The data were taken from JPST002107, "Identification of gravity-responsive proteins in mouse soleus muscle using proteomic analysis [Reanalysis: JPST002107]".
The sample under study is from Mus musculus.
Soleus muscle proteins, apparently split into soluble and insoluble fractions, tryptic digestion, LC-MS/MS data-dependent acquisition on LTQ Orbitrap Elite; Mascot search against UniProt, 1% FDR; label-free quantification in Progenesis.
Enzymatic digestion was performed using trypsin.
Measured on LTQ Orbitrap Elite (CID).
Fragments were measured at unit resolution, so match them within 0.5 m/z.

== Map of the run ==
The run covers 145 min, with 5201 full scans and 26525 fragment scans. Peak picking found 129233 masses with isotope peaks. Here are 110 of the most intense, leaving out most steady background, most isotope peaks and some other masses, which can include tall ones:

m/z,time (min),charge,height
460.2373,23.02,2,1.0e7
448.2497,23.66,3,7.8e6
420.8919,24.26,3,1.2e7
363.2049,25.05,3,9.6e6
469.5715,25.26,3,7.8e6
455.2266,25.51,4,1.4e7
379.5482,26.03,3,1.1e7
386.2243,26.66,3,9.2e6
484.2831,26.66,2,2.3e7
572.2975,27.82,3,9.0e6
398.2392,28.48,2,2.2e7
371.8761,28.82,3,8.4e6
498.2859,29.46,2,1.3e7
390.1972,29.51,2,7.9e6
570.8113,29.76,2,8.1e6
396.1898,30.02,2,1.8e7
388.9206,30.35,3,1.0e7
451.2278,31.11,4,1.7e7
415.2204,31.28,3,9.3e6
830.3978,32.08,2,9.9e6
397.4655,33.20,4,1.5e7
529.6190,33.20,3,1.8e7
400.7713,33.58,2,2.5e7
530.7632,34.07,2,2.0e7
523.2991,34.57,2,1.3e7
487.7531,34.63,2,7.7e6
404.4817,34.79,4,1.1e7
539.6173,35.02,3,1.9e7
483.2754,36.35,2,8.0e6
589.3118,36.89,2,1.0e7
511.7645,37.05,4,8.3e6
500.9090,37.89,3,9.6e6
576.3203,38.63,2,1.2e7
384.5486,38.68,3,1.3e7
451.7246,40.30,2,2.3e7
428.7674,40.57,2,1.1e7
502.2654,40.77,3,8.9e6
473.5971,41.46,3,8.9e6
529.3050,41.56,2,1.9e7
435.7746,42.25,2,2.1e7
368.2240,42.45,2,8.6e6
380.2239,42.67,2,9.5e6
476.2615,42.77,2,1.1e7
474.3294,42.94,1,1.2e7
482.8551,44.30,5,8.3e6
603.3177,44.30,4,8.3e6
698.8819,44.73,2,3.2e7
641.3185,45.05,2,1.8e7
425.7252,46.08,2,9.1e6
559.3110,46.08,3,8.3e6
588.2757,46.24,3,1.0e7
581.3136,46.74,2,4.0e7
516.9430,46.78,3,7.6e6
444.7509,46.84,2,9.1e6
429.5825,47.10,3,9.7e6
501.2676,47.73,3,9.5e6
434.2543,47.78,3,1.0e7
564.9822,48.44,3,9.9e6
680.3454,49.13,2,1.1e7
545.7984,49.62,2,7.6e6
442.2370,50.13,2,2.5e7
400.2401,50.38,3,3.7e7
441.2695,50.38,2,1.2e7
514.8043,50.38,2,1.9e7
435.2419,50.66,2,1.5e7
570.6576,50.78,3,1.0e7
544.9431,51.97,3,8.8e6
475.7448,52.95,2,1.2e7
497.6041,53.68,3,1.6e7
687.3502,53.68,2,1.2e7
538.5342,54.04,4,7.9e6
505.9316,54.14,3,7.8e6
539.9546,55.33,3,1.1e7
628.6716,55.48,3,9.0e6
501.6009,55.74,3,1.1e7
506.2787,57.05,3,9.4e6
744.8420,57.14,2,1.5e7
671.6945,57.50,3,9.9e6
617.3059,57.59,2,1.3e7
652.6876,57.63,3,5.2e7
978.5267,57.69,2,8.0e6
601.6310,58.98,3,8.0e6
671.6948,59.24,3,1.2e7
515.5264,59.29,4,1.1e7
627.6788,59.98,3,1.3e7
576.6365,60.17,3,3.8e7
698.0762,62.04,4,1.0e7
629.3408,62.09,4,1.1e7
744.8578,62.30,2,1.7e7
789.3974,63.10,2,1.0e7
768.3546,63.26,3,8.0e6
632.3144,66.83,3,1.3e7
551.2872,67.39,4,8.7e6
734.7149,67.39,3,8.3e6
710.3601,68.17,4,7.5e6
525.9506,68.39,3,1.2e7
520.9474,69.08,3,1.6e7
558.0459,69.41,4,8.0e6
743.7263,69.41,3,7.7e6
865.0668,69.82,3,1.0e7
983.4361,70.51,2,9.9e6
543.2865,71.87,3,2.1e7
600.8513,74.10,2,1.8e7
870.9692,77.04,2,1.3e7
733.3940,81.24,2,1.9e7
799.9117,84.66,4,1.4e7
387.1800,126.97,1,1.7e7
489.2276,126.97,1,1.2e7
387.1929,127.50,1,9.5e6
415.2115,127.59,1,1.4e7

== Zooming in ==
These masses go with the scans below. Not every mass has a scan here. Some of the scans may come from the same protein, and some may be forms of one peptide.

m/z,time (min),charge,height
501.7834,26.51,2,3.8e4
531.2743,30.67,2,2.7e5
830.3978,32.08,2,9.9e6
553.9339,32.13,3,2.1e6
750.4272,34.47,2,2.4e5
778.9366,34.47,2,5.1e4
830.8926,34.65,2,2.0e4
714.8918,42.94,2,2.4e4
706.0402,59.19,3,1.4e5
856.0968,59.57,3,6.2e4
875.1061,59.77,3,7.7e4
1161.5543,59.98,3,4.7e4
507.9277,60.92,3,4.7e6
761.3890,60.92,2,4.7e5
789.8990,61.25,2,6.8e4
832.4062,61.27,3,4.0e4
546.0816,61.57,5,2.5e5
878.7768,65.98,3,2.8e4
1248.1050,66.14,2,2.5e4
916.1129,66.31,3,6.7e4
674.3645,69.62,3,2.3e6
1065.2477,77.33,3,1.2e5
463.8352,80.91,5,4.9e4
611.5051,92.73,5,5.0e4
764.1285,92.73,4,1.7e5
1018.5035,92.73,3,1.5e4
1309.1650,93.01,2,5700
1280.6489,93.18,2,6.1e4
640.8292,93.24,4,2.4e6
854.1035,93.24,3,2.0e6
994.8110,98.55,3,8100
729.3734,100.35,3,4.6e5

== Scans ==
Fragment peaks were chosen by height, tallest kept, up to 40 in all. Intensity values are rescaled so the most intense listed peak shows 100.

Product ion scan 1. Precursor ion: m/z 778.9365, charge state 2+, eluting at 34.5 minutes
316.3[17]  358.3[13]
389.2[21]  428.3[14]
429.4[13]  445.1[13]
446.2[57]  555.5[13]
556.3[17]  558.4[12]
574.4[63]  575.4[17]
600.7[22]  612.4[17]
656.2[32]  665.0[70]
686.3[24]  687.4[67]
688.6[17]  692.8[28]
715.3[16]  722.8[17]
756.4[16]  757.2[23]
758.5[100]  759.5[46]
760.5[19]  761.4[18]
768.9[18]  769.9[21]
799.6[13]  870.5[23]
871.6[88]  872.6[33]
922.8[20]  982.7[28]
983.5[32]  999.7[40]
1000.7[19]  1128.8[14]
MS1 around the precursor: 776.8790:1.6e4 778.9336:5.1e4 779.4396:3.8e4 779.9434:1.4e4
Peak identities: [(358.3, "b3"), (389.2, "y3"), (428.3, "y4-H2O"), (446.2, "y4"), (556.3, "y5-H2O or b10^2"), (558.4, "b5"), (574.4, "y5"), (575.4, "y5+i"), (665.0, "y12^2"), (686.3, "b6"), (687.4, "y6"), (688.6, "y6+i"), (758.5, "y7"), (759.5, "y7+i"), (769.9, "prec-H2O^2"), (870.5, "b8"), (871.6, "y8"), (872.6, "y8+i"), (983.5, "b9"), (999.7, "y9"), (1000.7, "y9+i"), (1128.8, "y10")]
Best match: LDEAEQLALKGGK(cam)K, 0.25; else LDEAEQIALKGGK(cam)K, 0.25; else LDEAEQLALK(cam)GGKK, 0.20
From: Myosin-1 (Myh1, Q5SX40) (or a close relative), if the peptide is right

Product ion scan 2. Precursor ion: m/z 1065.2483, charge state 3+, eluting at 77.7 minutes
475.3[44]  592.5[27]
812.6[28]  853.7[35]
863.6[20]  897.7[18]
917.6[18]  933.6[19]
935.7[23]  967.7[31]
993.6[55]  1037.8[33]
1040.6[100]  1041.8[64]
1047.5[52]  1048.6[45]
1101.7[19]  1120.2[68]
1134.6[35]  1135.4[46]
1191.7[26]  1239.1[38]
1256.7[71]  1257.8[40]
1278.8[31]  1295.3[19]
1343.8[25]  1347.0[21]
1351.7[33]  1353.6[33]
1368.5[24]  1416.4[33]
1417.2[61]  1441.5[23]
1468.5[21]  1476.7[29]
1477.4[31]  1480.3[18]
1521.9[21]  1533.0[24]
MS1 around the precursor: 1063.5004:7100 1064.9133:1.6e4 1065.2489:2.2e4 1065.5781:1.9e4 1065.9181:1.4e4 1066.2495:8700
Peak identities: [(475.3, "y4"), (812.6, "b7"), (897.7, "a8"), (933.6, "y16^2"), (1037.8, "b18^2"), (1040.6, "b9"), (1101.7, "y10-H2O"), (1134.6, "y20^2"), (1256.7, "y11"), (1257.8, "y11+i"), (1416.4, "b25^2"), (1476.7, "y26^2"), (1533.0, "y27^2")]
Best match: KIAEQELLDASERVQLLHTQNTSLINTK isolated at M+1, 0.80
From: Myosin-1 (Myh1, Q5SX40) (or a close relative), if the peptide is right

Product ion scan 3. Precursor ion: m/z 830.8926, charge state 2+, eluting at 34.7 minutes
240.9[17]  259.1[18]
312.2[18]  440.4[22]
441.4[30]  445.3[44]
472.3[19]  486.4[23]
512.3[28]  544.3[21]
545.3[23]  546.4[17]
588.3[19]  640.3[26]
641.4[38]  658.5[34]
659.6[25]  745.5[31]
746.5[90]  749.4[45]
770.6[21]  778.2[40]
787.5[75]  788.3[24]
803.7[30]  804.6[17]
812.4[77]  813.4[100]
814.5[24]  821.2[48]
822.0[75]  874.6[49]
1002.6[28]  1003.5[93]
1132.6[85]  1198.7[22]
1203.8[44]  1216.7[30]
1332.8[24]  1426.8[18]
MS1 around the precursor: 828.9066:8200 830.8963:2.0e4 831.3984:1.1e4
Peak identities: [(312.2, "b3-NH3"), (440.4, "b4-H2O"), (441.4, "b4-NH3"), (445.3, "y4"), (512.3, "b5-NH3"), (640.3, "b6-H2O"), (641.4, "b6-NH3"), (658.5, "b6"), (659.6, "y6"), (746.5, "y7"), (787.5, "b7"), (822.0, "prec-H2O^2"), (874.6, "y8"), (1002.6, "b9"), (1003.5, "y9"), (1132.6, "y10"), (1198.7, "b11-H2O"), (1203.8, "y11"), (1216.7, "b11"), (1332.8, "y12"), (1426.8, "b13-NH3")]
Best match: QAEEAEEQSN(deam)VNLAK, 0.90; else QAEEAEEQ(deam)SNVNLAK, 0.05
From: Myosin-1 (Myh1, Q5SX40) (or a close relative)

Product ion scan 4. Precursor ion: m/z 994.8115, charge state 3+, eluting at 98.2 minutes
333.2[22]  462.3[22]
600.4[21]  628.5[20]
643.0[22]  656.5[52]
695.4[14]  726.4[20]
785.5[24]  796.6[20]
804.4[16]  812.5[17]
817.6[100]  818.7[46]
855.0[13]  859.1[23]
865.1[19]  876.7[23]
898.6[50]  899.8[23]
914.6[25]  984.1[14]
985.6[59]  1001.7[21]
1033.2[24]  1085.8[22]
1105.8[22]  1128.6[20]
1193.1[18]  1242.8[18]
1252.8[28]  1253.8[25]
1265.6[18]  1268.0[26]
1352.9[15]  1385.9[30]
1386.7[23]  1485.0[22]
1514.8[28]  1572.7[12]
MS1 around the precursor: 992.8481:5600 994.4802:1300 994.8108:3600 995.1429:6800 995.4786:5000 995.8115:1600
Peak identities: [(333.2, "y3"), (462.3, "y4"), (628.5, "b5"), (643.0, "b11^2"), (656.5, "y5"), (785.5, "y6"), (855.0, "b15-H2O^2"), (876.7, "y16-H2O^2"), (898.6, "y7"), (914.6, "y24^3"), (985.6, "y8"), (1085.8, "b9"), (1242.8, "y22^2"), (1385.9, "y12"), (1386.7, "y12+i"), (1514.8, "y13")]
Best match: QIEQEKSELQAALEEAEASLEH(cam)EEGK, 0.30; else QIEQEKSELQAALEEAEASLEHE(cam)EGK, 0.10; else QIEQEKSELQAALEEAEASLEHEE(cam)GK, 0.05; else QIEQEK(cam)SELQAALEEAEASLEHEEGK, 0.05
From: Myosin-1 (Myh1, Q5SX40), if the peptide is right

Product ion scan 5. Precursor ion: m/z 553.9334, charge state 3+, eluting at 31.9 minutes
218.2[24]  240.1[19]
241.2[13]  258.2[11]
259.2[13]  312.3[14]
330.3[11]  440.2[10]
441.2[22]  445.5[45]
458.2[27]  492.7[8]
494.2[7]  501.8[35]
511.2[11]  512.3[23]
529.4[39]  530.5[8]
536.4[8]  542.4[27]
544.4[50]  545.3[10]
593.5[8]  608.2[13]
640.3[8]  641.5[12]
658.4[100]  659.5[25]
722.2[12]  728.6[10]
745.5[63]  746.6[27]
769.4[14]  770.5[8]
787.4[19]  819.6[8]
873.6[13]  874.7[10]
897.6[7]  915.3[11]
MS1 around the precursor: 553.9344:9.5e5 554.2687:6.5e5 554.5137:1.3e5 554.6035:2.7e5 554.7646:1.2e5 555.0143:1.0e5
Against scan 3, the neutral mass is about 0.99 Da lighter. The peaks in common include scan 3's b6, b7 and y4.
Peak identities: [(218.2, "y2"), (312.3, "b3-NH3"), (440.2, "b4-H2O"), (441.2, "b4-NH3"), (445.5, "y4"), (458.2, "b4"), (501.8, "b9^2 or y9^2"), (511.2, "b5-H2O"), (512.3, "b5-NH3"), (529.4, "b5"), (530.5, "b5+i"), (544.4, "y5"), (545.3, "y5+i"), (608.2, "b11^2"), (640.3, "b6-H2O"), (641.5, "y6-NH3"), (658.4, "b6"), (659.5, "b6+i"), (745.5, "y7"), (746.6, "y7+i"), (769.4, "b7-H2O"), (770.5, "b7-H2O+i"), (787.4, "b7"), (873.6, "y8"), (915.3, "b8")]
Best match: QAEEAEEQSNVNLAK, 0.99
From: Myosin-1 (Myh1, Q5SX40) (or a close relative)

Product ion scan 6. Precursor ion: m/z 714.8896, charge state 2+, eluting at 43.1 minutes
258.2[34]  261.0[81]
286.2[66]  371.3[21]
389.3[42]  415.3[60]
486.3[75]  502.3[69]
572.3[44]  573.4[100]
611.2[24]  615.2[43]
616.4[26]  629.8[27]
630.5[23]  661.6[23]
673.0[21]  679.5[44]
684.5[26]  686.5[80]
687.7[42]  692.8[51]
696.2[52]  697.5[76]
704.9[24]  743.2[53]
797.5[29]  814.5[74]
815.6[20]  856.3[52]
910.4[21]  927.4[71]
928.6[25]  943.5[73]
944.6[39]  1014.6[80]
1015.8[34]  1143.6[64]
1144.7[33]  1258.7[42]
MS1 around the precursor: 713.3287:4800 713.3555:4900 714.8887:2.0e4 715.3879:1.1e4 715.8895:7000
Peak identities: [(258.2, "a2"), (261.0, "y3"), (286.2, "b2"), (371.3, "y4-H2O"), (389.3, "y4"), (415.3, "b3"), (486.3, "b4"), (502.3, "y5"), (572.3, "y11^2"), (573.4, "y6"), (615.2, "b5"), (629.8, "y12^2"), (686.5, "y7"), (743.2, "b6"), (797.5, "y8-NH3"), (814.5, "y8"), (815.6, "y8+i"), (856.3, "b7"), (910.4, "b8-NH3"), (927.4, "b8"), (943.5, "y9"), (944.6, "y9+i"), (1014.6, "y10"), (1143.6, "y11"), (1144.7, "y11+i"), (1258.7, "y12")]
Best match: (cam)-LDEAEQLALKGGK, 0.45; else (cam)-LDEAEQIALKGGK, 0.45
From: Myosin-1 (Myh1, Q5SX40) (or a close relative)

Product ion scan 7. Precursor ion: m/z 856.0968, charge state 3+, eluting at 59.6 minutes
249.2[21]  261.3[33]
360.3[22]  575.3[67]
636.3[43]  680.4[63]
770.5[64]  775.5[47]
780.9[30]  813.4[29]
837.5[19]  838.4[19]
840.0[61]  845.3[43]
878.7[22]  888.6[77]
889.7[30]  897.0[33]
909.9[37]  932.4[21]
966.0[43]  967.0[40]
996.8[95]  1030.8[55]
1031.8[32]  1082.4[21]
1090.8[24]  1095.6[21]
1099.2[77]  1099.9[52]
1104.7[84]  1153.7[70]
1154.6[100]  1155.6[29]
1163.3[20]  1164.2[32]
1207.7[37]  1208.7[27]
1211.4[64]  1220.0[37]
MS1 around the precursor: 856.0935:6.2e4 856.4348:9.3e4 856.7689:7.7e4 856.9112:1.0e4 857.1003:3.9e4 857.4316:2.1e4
Peak identities: [(261.3, "y2"), (360.3, "y3"), (575.3, "y5"), (636.3, "b5"), (680.4, "y12^2"), (775.5, "y7"), (813.4, "y21^3"), (840.0, "b14^2"), (845.3, "y15^2"), (878.7, "b7"), (888.6, "y8"), (889.7, "y8+i"), (909.9, "y16^2"), (932.4, "b16^2"), (966.0, "y17^2"), (996.8, "b17^2"), (1030.8, "y18^2"), (1099.2, "y19^2"), (1153.7, "b20^2"), (1163.3, "y20^2"), (1207.7, "b10"), (1208.7, "b10+i"), (1220.0, "y21^2")]
Best match: KIQHELEEAEERADIAESQVNK, 0.50; else KLQHELEEAEERADIAESQVNK, 0.50
From: Myosin-1 (Myh1, Q5SX40) (or a close relative)

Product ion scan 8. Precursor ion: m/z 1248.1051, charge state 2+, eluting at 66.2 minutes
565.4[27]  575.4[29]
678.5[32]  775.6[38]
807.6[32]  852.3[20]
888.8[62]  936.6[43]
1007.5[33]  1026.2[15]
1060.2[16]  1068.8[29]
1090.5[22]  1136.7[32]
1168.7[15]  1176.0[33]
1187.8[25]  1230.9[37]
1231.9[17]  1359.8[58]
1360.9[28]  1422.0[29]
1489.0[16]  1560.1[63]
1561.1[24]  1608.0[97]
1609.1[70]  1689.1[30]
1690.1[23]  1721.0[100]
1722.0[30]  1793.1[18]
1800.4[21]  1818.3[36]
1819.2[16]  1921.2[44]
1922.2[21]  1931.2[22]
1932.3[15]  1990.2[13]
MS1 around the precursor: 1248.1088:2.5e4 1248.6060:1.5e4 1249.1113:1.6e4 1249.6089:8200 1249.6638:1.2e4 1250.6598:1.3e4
Peak identities: [(565.4, "b4"), (575.4, "y5"), (678.5, "b5"), (775.6, "y7"), (807.6, "b6"), (852.3, "b14-H2O^2"), (888.8, "y8"), (936.6, "b7"), (1007.5, "b8"), (1068.8, "b18^2"), (1136.7, "b9"), (1230.9, "y11"), (1231.9, "y11+i"), (1359.8, "y12"), (1360.9, "y12+i"), (1422.0, "b11"), (1489.0, "y13"), (1560.1, "y14"), (1561.1, "y14+i"), (1608.0, "b13"), (1609.1, "b13+i"), (1689.1, "y15"), (1690.1, "y15+i"), (1721.0, "b14"), (1722.0, "b14+i"), (1818.3, "y16"), (1819.2, "y16+i"), (1921.2, "b16"), (1922.2, "b16+i"), (1931.2, "y17"), (1932.3, "y17+i"), (1990.2, "b17-H2O")]
Best match: (cam)-IQHELEEAEERADIAESQVNK, 0.30; else (cam)-LQHELEEAEERADIAESQVNK, 0.30; else IQH(cam)ELEEAEERADIAESQVNK, 0.10
From: Myosin-1 (Myh1, Q5SX40) (or a close relative), if the peptide is right

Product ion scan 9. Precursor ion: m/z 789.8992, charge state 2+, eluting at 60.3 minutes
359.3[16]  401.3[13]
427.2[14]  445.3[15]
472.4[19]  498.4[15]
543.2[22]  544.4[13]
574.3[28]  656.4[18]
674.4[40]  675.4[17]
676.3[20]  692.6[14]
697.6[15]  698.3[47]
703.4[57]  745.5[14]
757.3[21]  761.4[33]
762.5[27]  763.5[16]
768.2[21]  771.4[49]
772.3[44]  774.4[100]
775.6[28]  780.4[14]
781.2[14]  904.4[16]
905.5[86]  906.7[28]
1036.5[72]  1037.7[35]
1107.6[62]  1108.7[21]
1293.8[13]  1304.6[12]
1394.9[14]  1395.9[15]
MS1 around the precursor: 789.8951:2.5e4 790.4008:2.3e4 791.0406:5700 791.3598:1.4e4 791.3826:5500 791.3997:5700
Peak identities: [(401.3, "b4"), (427.2, "y3-H2O"), (445.3, "y3"), (472.4, "b5"), (543.2, "b6"), (574.3, "y4"), (674.4, "b7"), (675.4, "b7+i"), (698.3, "y12^2"), (703.4, "y5"), (745.5, "y13-H2O^2"), (774.4, "y6"), (775.6, "y6+i"), (905.5, "y7"), (1036.5, "y8"), (1037.7, "y8+i"), (1107.6, "y9"), (1108.7, "y9+i"), (1293.8, "y11")]
Best match: AITDAAMMAEELK(cam)K, 0.40; else AITDAAMMAEE(cam)LKK, 0.20
From: Myosin-1 (Myh1, Q5SX40) (or a close relative), if the peptide is right

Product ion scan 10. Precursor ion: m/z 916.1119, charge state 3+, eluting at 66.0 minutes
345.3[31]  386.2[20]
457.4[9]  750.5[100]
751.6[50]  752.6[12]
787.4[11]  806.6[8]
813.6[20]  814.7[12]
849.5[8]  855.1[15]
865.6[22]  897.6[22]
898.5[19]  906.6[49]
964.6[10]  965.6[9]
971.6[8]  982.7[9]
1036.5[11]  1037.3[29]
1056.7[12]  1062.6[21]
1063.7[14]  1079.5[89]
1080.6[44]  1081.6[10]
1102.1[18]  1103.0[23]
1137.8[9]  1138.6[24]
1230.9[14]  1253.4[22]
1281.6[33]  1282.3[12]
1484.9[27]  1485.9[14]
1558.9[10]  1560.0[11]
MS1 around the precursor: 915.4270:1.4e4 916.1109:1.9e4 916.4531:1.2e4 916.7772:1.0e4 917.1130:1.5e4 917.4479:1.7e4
Peak identities: [(750.5, "y12^2"), (787.4, "b8-H2O"), (813.6, "y7"), (814.7, "y7+i"), (855.1, "y22^3"), (971.6, "y16^2"), (1037.3, "y17^2"), (1056.7, "y9"), (1281.6, "y22^2")]
Best match: AITDAAMMAEELK(cm)KEQDTSAHLER, 0.20; else AITDAAMMAEELKK(cm)EQDTSAHLER, 0.20
From: Myosin-1 (Myh1, Q5SX40) (or a close relative), if the peptide is right

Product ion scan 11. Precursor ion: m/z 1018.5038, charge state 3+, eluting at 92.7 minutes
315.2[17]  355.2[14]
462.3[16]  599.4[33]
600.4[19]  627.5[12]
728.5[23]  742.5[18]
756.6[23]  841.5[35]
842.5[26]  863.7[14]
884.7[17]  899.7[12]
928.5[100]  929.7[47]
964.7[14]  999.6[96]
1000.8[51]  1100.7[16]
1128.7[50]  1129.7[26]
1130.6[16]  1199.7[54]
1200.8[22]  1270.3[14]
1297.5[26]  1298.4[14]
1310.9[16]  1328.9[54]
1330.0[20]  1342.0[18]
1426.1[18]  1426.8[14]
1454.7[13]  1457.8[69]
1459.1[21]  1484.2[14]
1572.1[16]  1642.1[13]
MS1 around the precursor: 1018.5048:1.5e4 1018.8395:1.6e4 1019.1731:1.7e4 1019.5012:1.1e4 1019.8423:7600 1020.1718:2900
Peak identities: [(315.2, "y3-H2O"), (462.3, "y4"), (599.4, "y5"), (627.5, "b5"), (728.5, "y6"), (742.5, "b13^2"), (756.6, "b6"), (841.5, "y7"), (863.7, "b15^2"), (884.7, "b7"), (928.5, "y8"), (999.6, "y9"), (1000.8, "y9+i"), (1100.7, "b9"), (1128.7, "y10"), (1129.7, "y10+i"), (1199.7, "y11"), (1200.8, "y11+i"), (1328.9, "y12"), (1330.0, "y12+i"), (1426.1, "b25^2"), (1457.8, "y13")]
Best match: KQIEQEKSELQAALEEAEASLEHEEGK, 0.99
From: Myosin-1 (Myh1, Q5SX40)

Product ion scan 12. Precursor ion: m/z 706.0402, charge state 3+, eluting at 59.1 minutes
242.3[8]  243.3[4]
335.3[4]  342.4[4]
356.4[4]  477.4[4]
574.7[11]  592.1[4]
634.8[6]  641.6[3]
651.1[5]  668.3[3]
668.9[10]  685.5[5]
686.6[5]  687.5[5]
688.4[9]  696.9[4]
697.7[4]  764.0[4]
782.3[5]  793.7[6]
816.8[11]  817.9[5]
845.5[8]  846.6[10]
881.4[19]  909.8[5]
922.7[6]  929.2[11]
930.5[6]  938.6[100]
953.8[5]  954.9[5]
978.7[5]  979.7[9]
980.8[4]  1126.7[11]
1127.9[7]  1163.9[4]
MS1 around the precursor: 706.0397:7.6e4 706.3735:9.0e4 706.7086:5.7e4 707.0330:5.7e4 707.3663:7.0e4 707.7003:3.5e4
Peak identities: [(242.3, "b2"), (342.4, "y2-H2O"), (356.4, "b3"), (574.7, "y4"), (651.1, "b11^2"), (816.8, "y6"), (817.9, "y6+i"), (845.5, "y13^2"), (881.4, "y14^2"), (929.2, "y15-H2O^2"), (953.8, "y7")]
Best match: IKNAYEESLDHLETLK(cam)R, 0.65
From: Myosin-1 (Myh1, Q5SX40), if the peptide is right

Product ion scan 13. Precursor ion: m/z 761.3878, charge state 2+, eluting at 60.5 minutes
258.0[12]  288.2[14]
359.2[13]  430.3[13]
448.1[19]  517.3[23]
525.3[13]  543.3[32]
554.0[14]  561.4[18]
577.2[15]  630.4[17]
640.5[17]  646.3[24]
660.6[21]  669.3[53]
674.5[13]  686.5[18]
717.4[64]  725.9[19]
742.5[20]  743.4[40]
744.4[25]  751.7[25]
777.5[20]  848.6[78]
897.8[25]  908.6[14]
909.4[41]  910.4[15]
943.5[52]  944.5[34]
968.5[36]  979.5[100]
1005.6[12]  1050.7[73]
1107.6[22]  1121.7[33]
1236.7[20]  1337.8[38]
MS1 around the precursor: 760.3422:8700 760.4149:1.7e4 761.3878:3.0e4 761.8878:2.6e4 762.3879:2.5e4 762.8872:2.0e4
Peak identities: [(517.3, "y4"), (525.3, "b6-H2O"), (543.3, "b6"), (561.4, "y10^2"), (646.3, "y5"), (660.6, "y12-H2O^2"), (669.3, "y12^2"), (674.5, "b7"), (717.4, "y6"), (725.9, "y13^2"), (777.5, "a8"), (848.6, "y7"), (979.5, "y8"), (1005.6, "b10"), (1050.7, "y9"), (1121.7, "y10"), (1236.7, "y11"), (1337.8, "y12")]
Best match: AITDAAMMAEELKK, 0.99
From: Myosin-1 (Myh1, Q5SX40) (or a close relative)

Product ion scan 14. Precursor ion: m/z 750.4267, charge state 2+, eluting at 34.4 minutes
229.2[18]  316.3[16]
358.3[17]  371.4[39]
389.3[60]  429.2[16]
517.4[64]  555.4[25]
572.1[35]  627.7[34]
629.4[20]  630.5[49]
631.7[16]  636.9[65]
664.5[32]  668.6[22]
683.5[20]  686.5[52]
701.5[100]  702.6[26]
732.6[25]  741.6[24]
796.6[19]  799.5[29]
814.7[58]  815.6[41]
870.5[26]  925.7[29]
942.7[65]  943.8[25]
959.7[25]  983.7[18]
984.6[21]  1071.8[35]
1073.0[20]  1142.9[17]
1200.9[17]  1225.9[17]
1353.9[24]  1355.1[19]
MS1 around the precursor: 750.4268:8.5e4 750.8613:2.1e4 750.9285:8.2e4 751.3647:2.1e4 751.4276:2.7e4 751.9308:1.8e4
Peak identities: [(229.2, "b2"), (358.3, "b3"), (371.4, "y4-H2O"), (389.3, "y4"), (429.2, "b4"), (517.4, "y5"), (572.1, "y11^2"), (630.5, "y6"), (631.7, "y6+i"), (636.9, "y12^2"), (686.5, "b6"), (701.5, "y7"), (702.6, "y7+i"), (741.6, "prec-H2O^2"), (796.6, "y8-H2O"), (799.5, "b7"), (814.7, "y8"), (870.5, "b8"), (925.7, "y9-NH3"), (942.7, "y9"), (943.8, "y9+i"), (983.7, "b9"), (1071.8, "y10"), (1073.0, "y10+i"), (1142.9, "y11"), (1225.9, "b12"), (1353.9, "b13"), (1355.1, "b13+i")]
Best match: LDEAEQLALKGGKK, 0.50; else LDEAEQIALKGGKK, 0.50
From: Myosin-1 (Myh1, Q5SX40) (or a close relative)

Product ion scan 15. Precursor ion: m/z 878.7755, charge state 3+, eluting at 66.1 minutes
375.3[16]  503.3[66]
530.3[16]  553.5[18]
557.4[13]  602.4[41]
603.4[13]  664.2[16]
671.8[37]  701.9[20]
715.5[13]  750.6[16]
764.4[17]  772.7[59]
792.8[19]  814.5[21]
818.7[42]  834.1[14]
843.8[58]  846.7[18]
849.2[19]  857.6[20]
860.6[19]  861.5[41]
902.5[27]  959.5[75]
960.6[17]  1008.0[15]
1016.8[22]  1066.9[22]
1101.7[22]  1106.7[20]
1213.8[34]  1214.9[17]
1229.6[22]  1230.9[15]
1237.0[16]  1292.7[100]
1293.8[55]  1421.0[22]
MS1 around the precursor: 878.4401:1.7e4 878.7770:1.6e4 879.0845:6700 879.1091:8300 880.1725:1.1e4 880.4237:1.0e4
Peak identities: [(375.3, "y3"), (503.3, "y4"), (557.4, "b4"), (602.4, "y5"), (603.4, "y5+i"), (671.8, "b11^2"), (701.9, "y12-H2O^2"), (715.5, "y6"), (959.5, "y8"), (1008.0, "b17-H2O^2"), (1066.9, "b18^2"), (1101.7, "b9"), (1106.7, "y9"), (1230.9, "b21^2"), (1292.7, "y11"), (1293.8, "y11+i")]
Best match: KK(cm)LETDISQIQGEM(ox)EDIVQEAR, 0.35; else K(cm)KLETDISQIQGEM(ox)EDIVQEAR, 0.35
From: Myosin-1 (Myh1, Q5SX40) (or a close relative), if the peptide is right

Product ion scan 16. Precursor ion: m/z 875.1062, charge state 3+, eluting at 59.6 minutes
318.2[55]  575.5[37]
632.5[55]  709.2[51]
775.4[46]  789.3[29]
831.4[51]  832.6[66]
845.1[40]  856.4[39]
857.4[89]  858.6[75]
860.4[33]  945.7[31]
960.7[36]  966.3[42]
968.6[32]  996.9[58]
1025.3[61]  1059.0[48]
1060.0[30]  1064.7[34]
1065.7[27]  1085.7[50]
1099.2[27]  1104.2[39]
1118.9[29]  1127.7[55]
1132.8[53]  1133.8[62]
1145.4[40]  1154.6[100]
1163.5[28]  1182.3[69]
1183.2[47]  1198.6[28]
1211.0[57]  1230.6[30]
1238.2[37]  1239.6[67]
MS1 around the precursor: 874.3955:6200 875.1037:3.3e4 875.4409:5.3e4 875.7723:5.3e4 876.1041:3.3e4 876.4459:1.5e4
Peak identities: [(575.5, "y5"), (775.4, "y7"), (789.3, "b6-NH3 or y20-NH3^3"), (832.6, "y21^3"), (845.1, "y15^2"), (960.7, "b16^2"), (966.3, "y17^2"), (1025.3, "b17^2"), (1059.0, "y18^2"), (1064.7, "b8"), (1065.7, "b8+i"), (1118.9, "y19-H2O^2 or y19-NH3^2"), (1127.7, "y19^2"), (1132.8, "b19^2"), (1182.3, "b20^2"), (1230.6, "y11")]
Best match: KIQHE(cam)LEEAEERADIAESQVNK, 0.25; else K(cam)IQHELEEAEERADIAESQVNK, 0.15; else (cam)-KIQHELEEAEERADIAESQVNK, 0.10; else KIQH(cam)ELEEAEERADIAESQVNK, 0.05
From: Myosin-1 (Myh1, Q5SX40) (or a close relative), if the peptide is right

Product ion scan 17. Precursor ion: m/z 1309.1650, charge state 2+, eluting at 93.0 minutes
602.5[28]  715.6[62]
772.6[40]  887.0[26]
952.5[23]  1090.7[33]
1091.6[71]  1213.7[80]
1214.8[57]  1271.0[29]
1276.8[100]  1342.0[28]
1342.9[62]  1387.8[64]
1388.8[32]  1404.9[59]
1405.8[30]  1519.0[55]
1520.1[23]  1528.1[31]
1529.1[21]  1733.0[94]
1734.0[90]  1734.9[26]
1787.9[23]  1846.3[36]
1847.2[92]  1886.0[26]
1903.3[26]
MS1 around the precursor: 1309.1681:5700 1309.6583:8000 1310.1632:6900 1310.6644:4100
Peak identities: [(602.5, "y5"), (715.6, "y6"), (772.6, "b6"), (1090.7, "y9"), (1213.7, "b10"), (1214.8, "b10+i"), (1276.8, "y11"), (1342.0, "b11"), (1387.8, "y12-NH3"), (1388.8, "y12-NH3+i"), (1404.9, "y12"), (1405.8, "y12+i"), (1528.1, "b13"), (1529.1, "b13+i"), (1733.0, "y15"), (1734.0, "y15+i"), (1787.9, "b15"), (1886.0, "b16-NH3"), (1903.3, "b16")]
Best match: KK(cam)LETDISQIQGEMEDIVQEAR, 0.10; else K(cam)KLETDISQIQGEMEDIVQEAR, 0.10; else (cam)-KKLETDISQIQGEMEDIVQEAR, 0.05
From: Myosin-1 (Myh1, Q5SX40) (or a close relative), if the peptide is right

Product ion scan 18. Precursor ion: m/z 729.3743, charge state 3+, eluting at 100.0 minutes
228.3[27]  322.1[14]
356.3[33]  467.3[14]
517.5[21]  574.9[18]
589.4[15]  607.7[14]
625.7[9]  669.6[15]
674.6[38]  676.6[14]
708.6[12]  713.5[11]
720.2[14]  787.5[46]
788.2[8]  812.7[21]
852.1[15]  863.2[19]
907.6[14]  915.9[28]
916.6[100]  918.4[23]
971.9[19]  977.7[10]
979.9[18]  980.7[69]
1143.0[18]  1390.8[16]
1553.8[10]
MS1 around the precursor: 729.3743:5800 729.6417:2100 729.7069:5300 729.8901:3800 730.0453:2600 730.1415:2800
Peak identities: [(228.3, "b2"), (356.3, "b3"), (467.3, "b4-NH3"), (713.5, "y7-NH3"), (787.5, "y14^2"), (852.1, "y15^2"), (915.9, "y16^2"), (979.9, "y17^2")]
Best match: NLQQEISD(cam)LTEQIAEGGKR, 0.15; else NLQQEISDLTE(cam)QIAEGGKR, 0.15
From: Myosin-1 (Myh1, Q5SX40) (or a close relative), if the peptide is right

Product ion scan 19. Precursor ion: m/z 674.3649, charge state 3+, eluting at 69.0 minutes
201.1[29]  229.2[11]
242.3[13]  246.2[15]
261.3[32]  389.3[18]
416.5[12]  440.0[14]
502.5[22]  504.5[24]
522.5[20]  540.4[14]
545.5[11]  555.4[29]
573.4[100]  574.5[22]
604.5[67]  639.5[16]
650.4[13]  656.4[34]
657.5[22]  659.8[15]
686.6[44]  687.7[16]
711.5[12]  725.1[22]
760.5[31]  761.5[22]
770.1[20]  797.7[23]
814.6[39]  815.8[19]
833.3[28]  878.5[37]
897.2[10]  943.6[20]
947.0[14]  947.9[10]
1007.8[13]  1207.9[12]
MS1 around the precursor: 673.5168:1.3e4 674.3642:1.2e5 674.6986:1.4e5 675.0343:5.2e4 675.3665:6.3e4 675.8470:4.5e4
Peak identities: [(229.2, "b2"), (261.3, "y3"), (389.3, "y4"), (440.0, "b7^2"), (504.5, "b8^2"), (555.4, "y6-H2O"), (573.4, "y6"), (574.5, "y6+i"), (604.5, "b10^2"), (650.4, "b5"), (686.6, "y13^2 or y7"), (725.1, "b12^2"), (760.5, "b13^2"), (814.6, "y8"), (833.3, "y15^2"), (878.5, "b7"), (897.2, "y16^2"), (943.6, "y9")]
Best match: DLQHRLDEAEQLALKGGK, 0.50; else DLQHRLDEAEQIALKGGK, 0.50
From: Myosin-1 (Myh1, Q5SX40) (or a close relative)

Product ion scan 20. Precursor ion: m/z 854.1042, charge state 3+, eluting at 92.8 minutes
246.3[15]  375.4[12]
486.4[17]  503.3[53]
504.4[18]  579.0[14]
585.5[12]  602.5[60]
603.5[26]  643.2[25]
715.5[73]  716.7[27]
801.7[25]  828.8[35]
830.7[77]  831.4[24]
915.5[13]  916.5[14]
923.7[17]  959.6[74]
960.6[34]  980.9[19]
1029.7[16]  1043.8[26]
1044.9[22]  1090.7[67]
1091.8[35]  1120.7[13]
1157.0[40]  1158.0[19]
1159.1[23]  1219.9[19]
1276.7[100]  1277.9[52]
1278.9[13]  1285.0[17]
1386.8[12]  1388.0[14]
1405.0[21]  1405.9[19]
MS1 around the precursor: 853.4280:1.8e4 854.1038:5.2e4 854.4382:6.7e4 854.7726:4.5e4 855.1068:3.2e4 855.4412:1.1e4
Peak identities: [(246.3, "y2"), (375.4, "y3"), (486.4, "y4-NH3"), (503.3, "y4"), (504.4, "y4+i"), (579.0, "b10^2"), (585.5, "y5-NH3"), (602.5, "y5"), (603.5, "y5+i"), (643.2, "b11^2"), (715.5, "y6 or b6"), (801.7, "b14^2"), (828.8, "b7"), (830.7, "y7"), (923.7, "y16^2 or b16^2"), (959.6, "y8"), (960.6, "y8+i"), (1029.7, "b18^2"), (1043.8, "b9"), (1044.9, "b9+i"), (1090.7, "y9"), (1091.8, "y9+i"), (1157.0, "b10"), (1158.0, "b10+i"), (1219.9, "y10"), (1276.7, "y11"), (1277.9, "y11+i"), (1285.0, "b11"), (1386.8, "y12-H2O"), (1405.0, "y12"), (1405.9, "y12+i")]
Best match: KKLETDISQIQGEMEDIVQEAR, 0.99
From: Myosin-1 (Myh1, Q5SX40) (or a close relative)

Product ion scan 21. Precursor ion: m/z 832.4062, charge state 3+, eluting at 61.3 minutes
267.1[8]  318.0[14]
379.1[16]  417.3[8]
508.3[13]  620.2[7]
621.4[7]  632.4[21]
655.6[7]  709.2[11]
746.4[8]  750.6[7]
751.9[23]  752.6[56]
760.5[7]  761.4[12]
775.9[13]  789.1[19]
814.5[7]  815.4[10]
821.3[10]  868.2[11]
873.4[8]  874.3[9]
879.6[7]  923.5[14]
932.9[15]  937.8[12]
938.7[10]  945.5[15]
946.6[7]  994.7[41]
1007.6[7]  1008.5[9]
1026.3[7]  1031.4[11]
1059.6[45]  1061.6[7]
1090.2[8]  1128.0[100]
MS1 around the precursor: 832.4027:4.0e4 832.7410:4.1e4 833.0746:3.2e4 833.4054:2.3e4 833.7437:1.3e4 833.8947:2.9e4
Peak identities: -
Best match: none found

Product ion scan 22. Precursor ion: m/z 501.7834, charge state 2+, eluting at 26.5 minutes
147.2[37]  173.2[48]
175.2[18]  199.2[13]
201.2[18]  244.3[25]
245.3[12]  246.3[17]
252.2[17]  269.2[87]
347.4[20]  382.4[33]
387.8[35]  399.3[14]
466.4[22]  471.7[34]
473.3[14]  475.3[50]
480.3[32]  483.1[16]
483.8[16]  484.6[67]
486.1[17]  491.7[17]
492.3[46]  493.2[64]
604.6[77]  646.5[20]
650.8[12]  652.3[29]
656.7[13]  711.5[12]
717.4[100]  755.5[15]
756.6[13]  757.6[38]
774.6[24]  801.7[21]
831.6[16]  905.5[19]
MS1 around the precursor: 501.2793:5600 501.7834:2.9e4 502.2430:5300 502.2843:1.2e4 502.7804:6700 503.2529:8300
Peak identities: [(147.2, "y1"), (246.3, "y2"), (269.2, "b2-NH3"), (347.4, "y3"), (382.4, "b3-NH3"), (399.3, "b3"), (475.3, "y4"), (493.2, "prec-H2O^2"), (604.6, "y5"), (656.7, "b5"), (717.4, "y6"), (757.6, "b6"), (831.6, "y7")]
Best match: (carb)-KNLEQTVK, 0.80; else K(carb)NLEQTVK, 0.05
From: Myosin-1 (Myh1, Q5SX40) (or a close relative)

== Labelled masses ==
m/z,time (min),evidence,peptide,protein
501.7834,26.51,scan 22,(carb)-KNLEQTVK (site uncertain),Myh1 (or a close relative)
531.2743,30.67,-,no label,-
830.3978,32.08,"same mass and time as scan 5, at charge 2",QAEEAEEQSNVNLAK,Myh1 (or a close relative)
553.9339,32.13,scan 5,QAEEAEEQSNVNLAK,Myh1 (or a close relative)
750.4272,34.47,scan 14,LDEAEQLALKGGKK (I or L uncertain),Myh1 (or a close relative)
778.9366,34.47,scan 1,LDEAEQLALKGGK(cam)K (only a guess),"Myh1 (or a close relative), if the peptide is right"
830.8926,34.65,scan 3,QAEEAEEQSN(deam)VNLAK (site uncertain),Myh1 (or a close relative)
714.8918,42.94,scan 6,(cam)-LDEAEQLALKGGK (I or L uncertain),Myh1 (or a close relative)
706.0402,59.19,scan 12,IKNAYEESLDHLETLK(cam)R (uncertain),"Myh1, if the peptide is right"
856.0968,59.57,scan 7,KIQHELEEAEERADIAESQVNK (I or L uncertain),Myh1 (or a close relative)
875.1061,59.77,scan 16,KIQHE(cam)LEEAEERADIAESQVNK (only a guess),"Myh1 (or a close relative), if the peptide is right"
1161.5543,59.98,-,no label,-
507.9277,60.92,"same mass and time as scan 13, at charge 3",AITDAAMMAEELKK,Myh1 (or a close relative)
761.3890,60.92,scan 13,AITDAAMMAEELKK,Myh1 (or a close relative)
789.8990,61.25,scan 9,AITDAAMMAEELK(cam)K (only a guess),"Myh1 (or a close relative), if the peptide is right"
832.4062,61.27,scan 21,no label,-
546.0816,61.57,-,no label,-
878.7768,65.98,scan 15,KK(cm)LETDISQIQGEM(ox)EDIVQEAR (only a guess),"Myh1 (or a close relative), if the peptide is right"
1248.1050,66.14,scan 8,(cam)-IQHELEEAEERADIAESQVNK (only a guess),"Myh1 (or a close relative), if the peptide is right"
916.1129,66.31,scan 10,AITDAAMMAEELK(cm)KEQDTSAHLER (only a guess),"Myh1 (or a close relative), if the peptide is right"
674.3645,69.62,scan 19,DLQHRLDEAEQLALKGGK (I or L uncertain),Myh1 (or a close relative)
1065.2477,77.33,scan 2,KIAEQELLDASERVQLLHTQNTSLINTK isolated at M+1 (uncertain),"Myh1 (or a close relative), if the peptide is right"
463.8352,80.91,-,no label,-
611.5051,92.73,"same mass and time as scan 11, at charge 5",KQIEQEKSELQAALEEAEASLEHEEGK,Myh1
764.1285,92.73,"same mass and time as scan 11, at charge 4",KQIEQEKSELQAALEEAEASLEHEEGK,Myh1
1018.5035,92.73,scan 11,KQIEQEKSELQAALEEAEASLEHEEGK,Myh1
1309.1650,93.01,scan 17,KK(cam)LETDISQIQGEMEDIVQEAR (only a guess),"Myh1 (or a close relative), if the peptide is right"
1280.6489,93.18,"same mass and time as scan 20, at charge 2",KKLETDISQIQGEMEDIVQEAR,Myh1 (or a close relative)
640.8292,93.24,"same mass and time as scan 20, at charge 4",KKLETDISQIQGEMEDIVQEAR,Myh1 (or a close relative)
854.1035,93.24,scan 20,KKLETDISQIQGEMEDIVQEAR,Myh1 (or a close relative)
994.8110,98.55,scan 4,QIEQEKSELQAALEEAEASLEH(cam)EEGK (only a guess),"Myh1, if the peptide is right"
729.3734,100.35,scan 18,NLQQEISD(cam)LTEQIAEGGKR (only a guess),"Myh1 (or a close relative), if the peptide is right"

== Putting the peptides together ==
- Scans 3, 5, 6, 7, 11, 13, 14, 19, 20 and 22: 9 peptides of Myosin-1 (Myh1, Q5SX40). These scans cover residues 1538-1564, 1735-1756, 1765-1778, 1791-1817, 1888-1902 and 1905-1926 of its 1942 residues. 8 of the peptides could also come from a close relative. Scans 1, 2, 4, 8, 9, 10, 12, 15, 16, 17 and 18 may belong here too.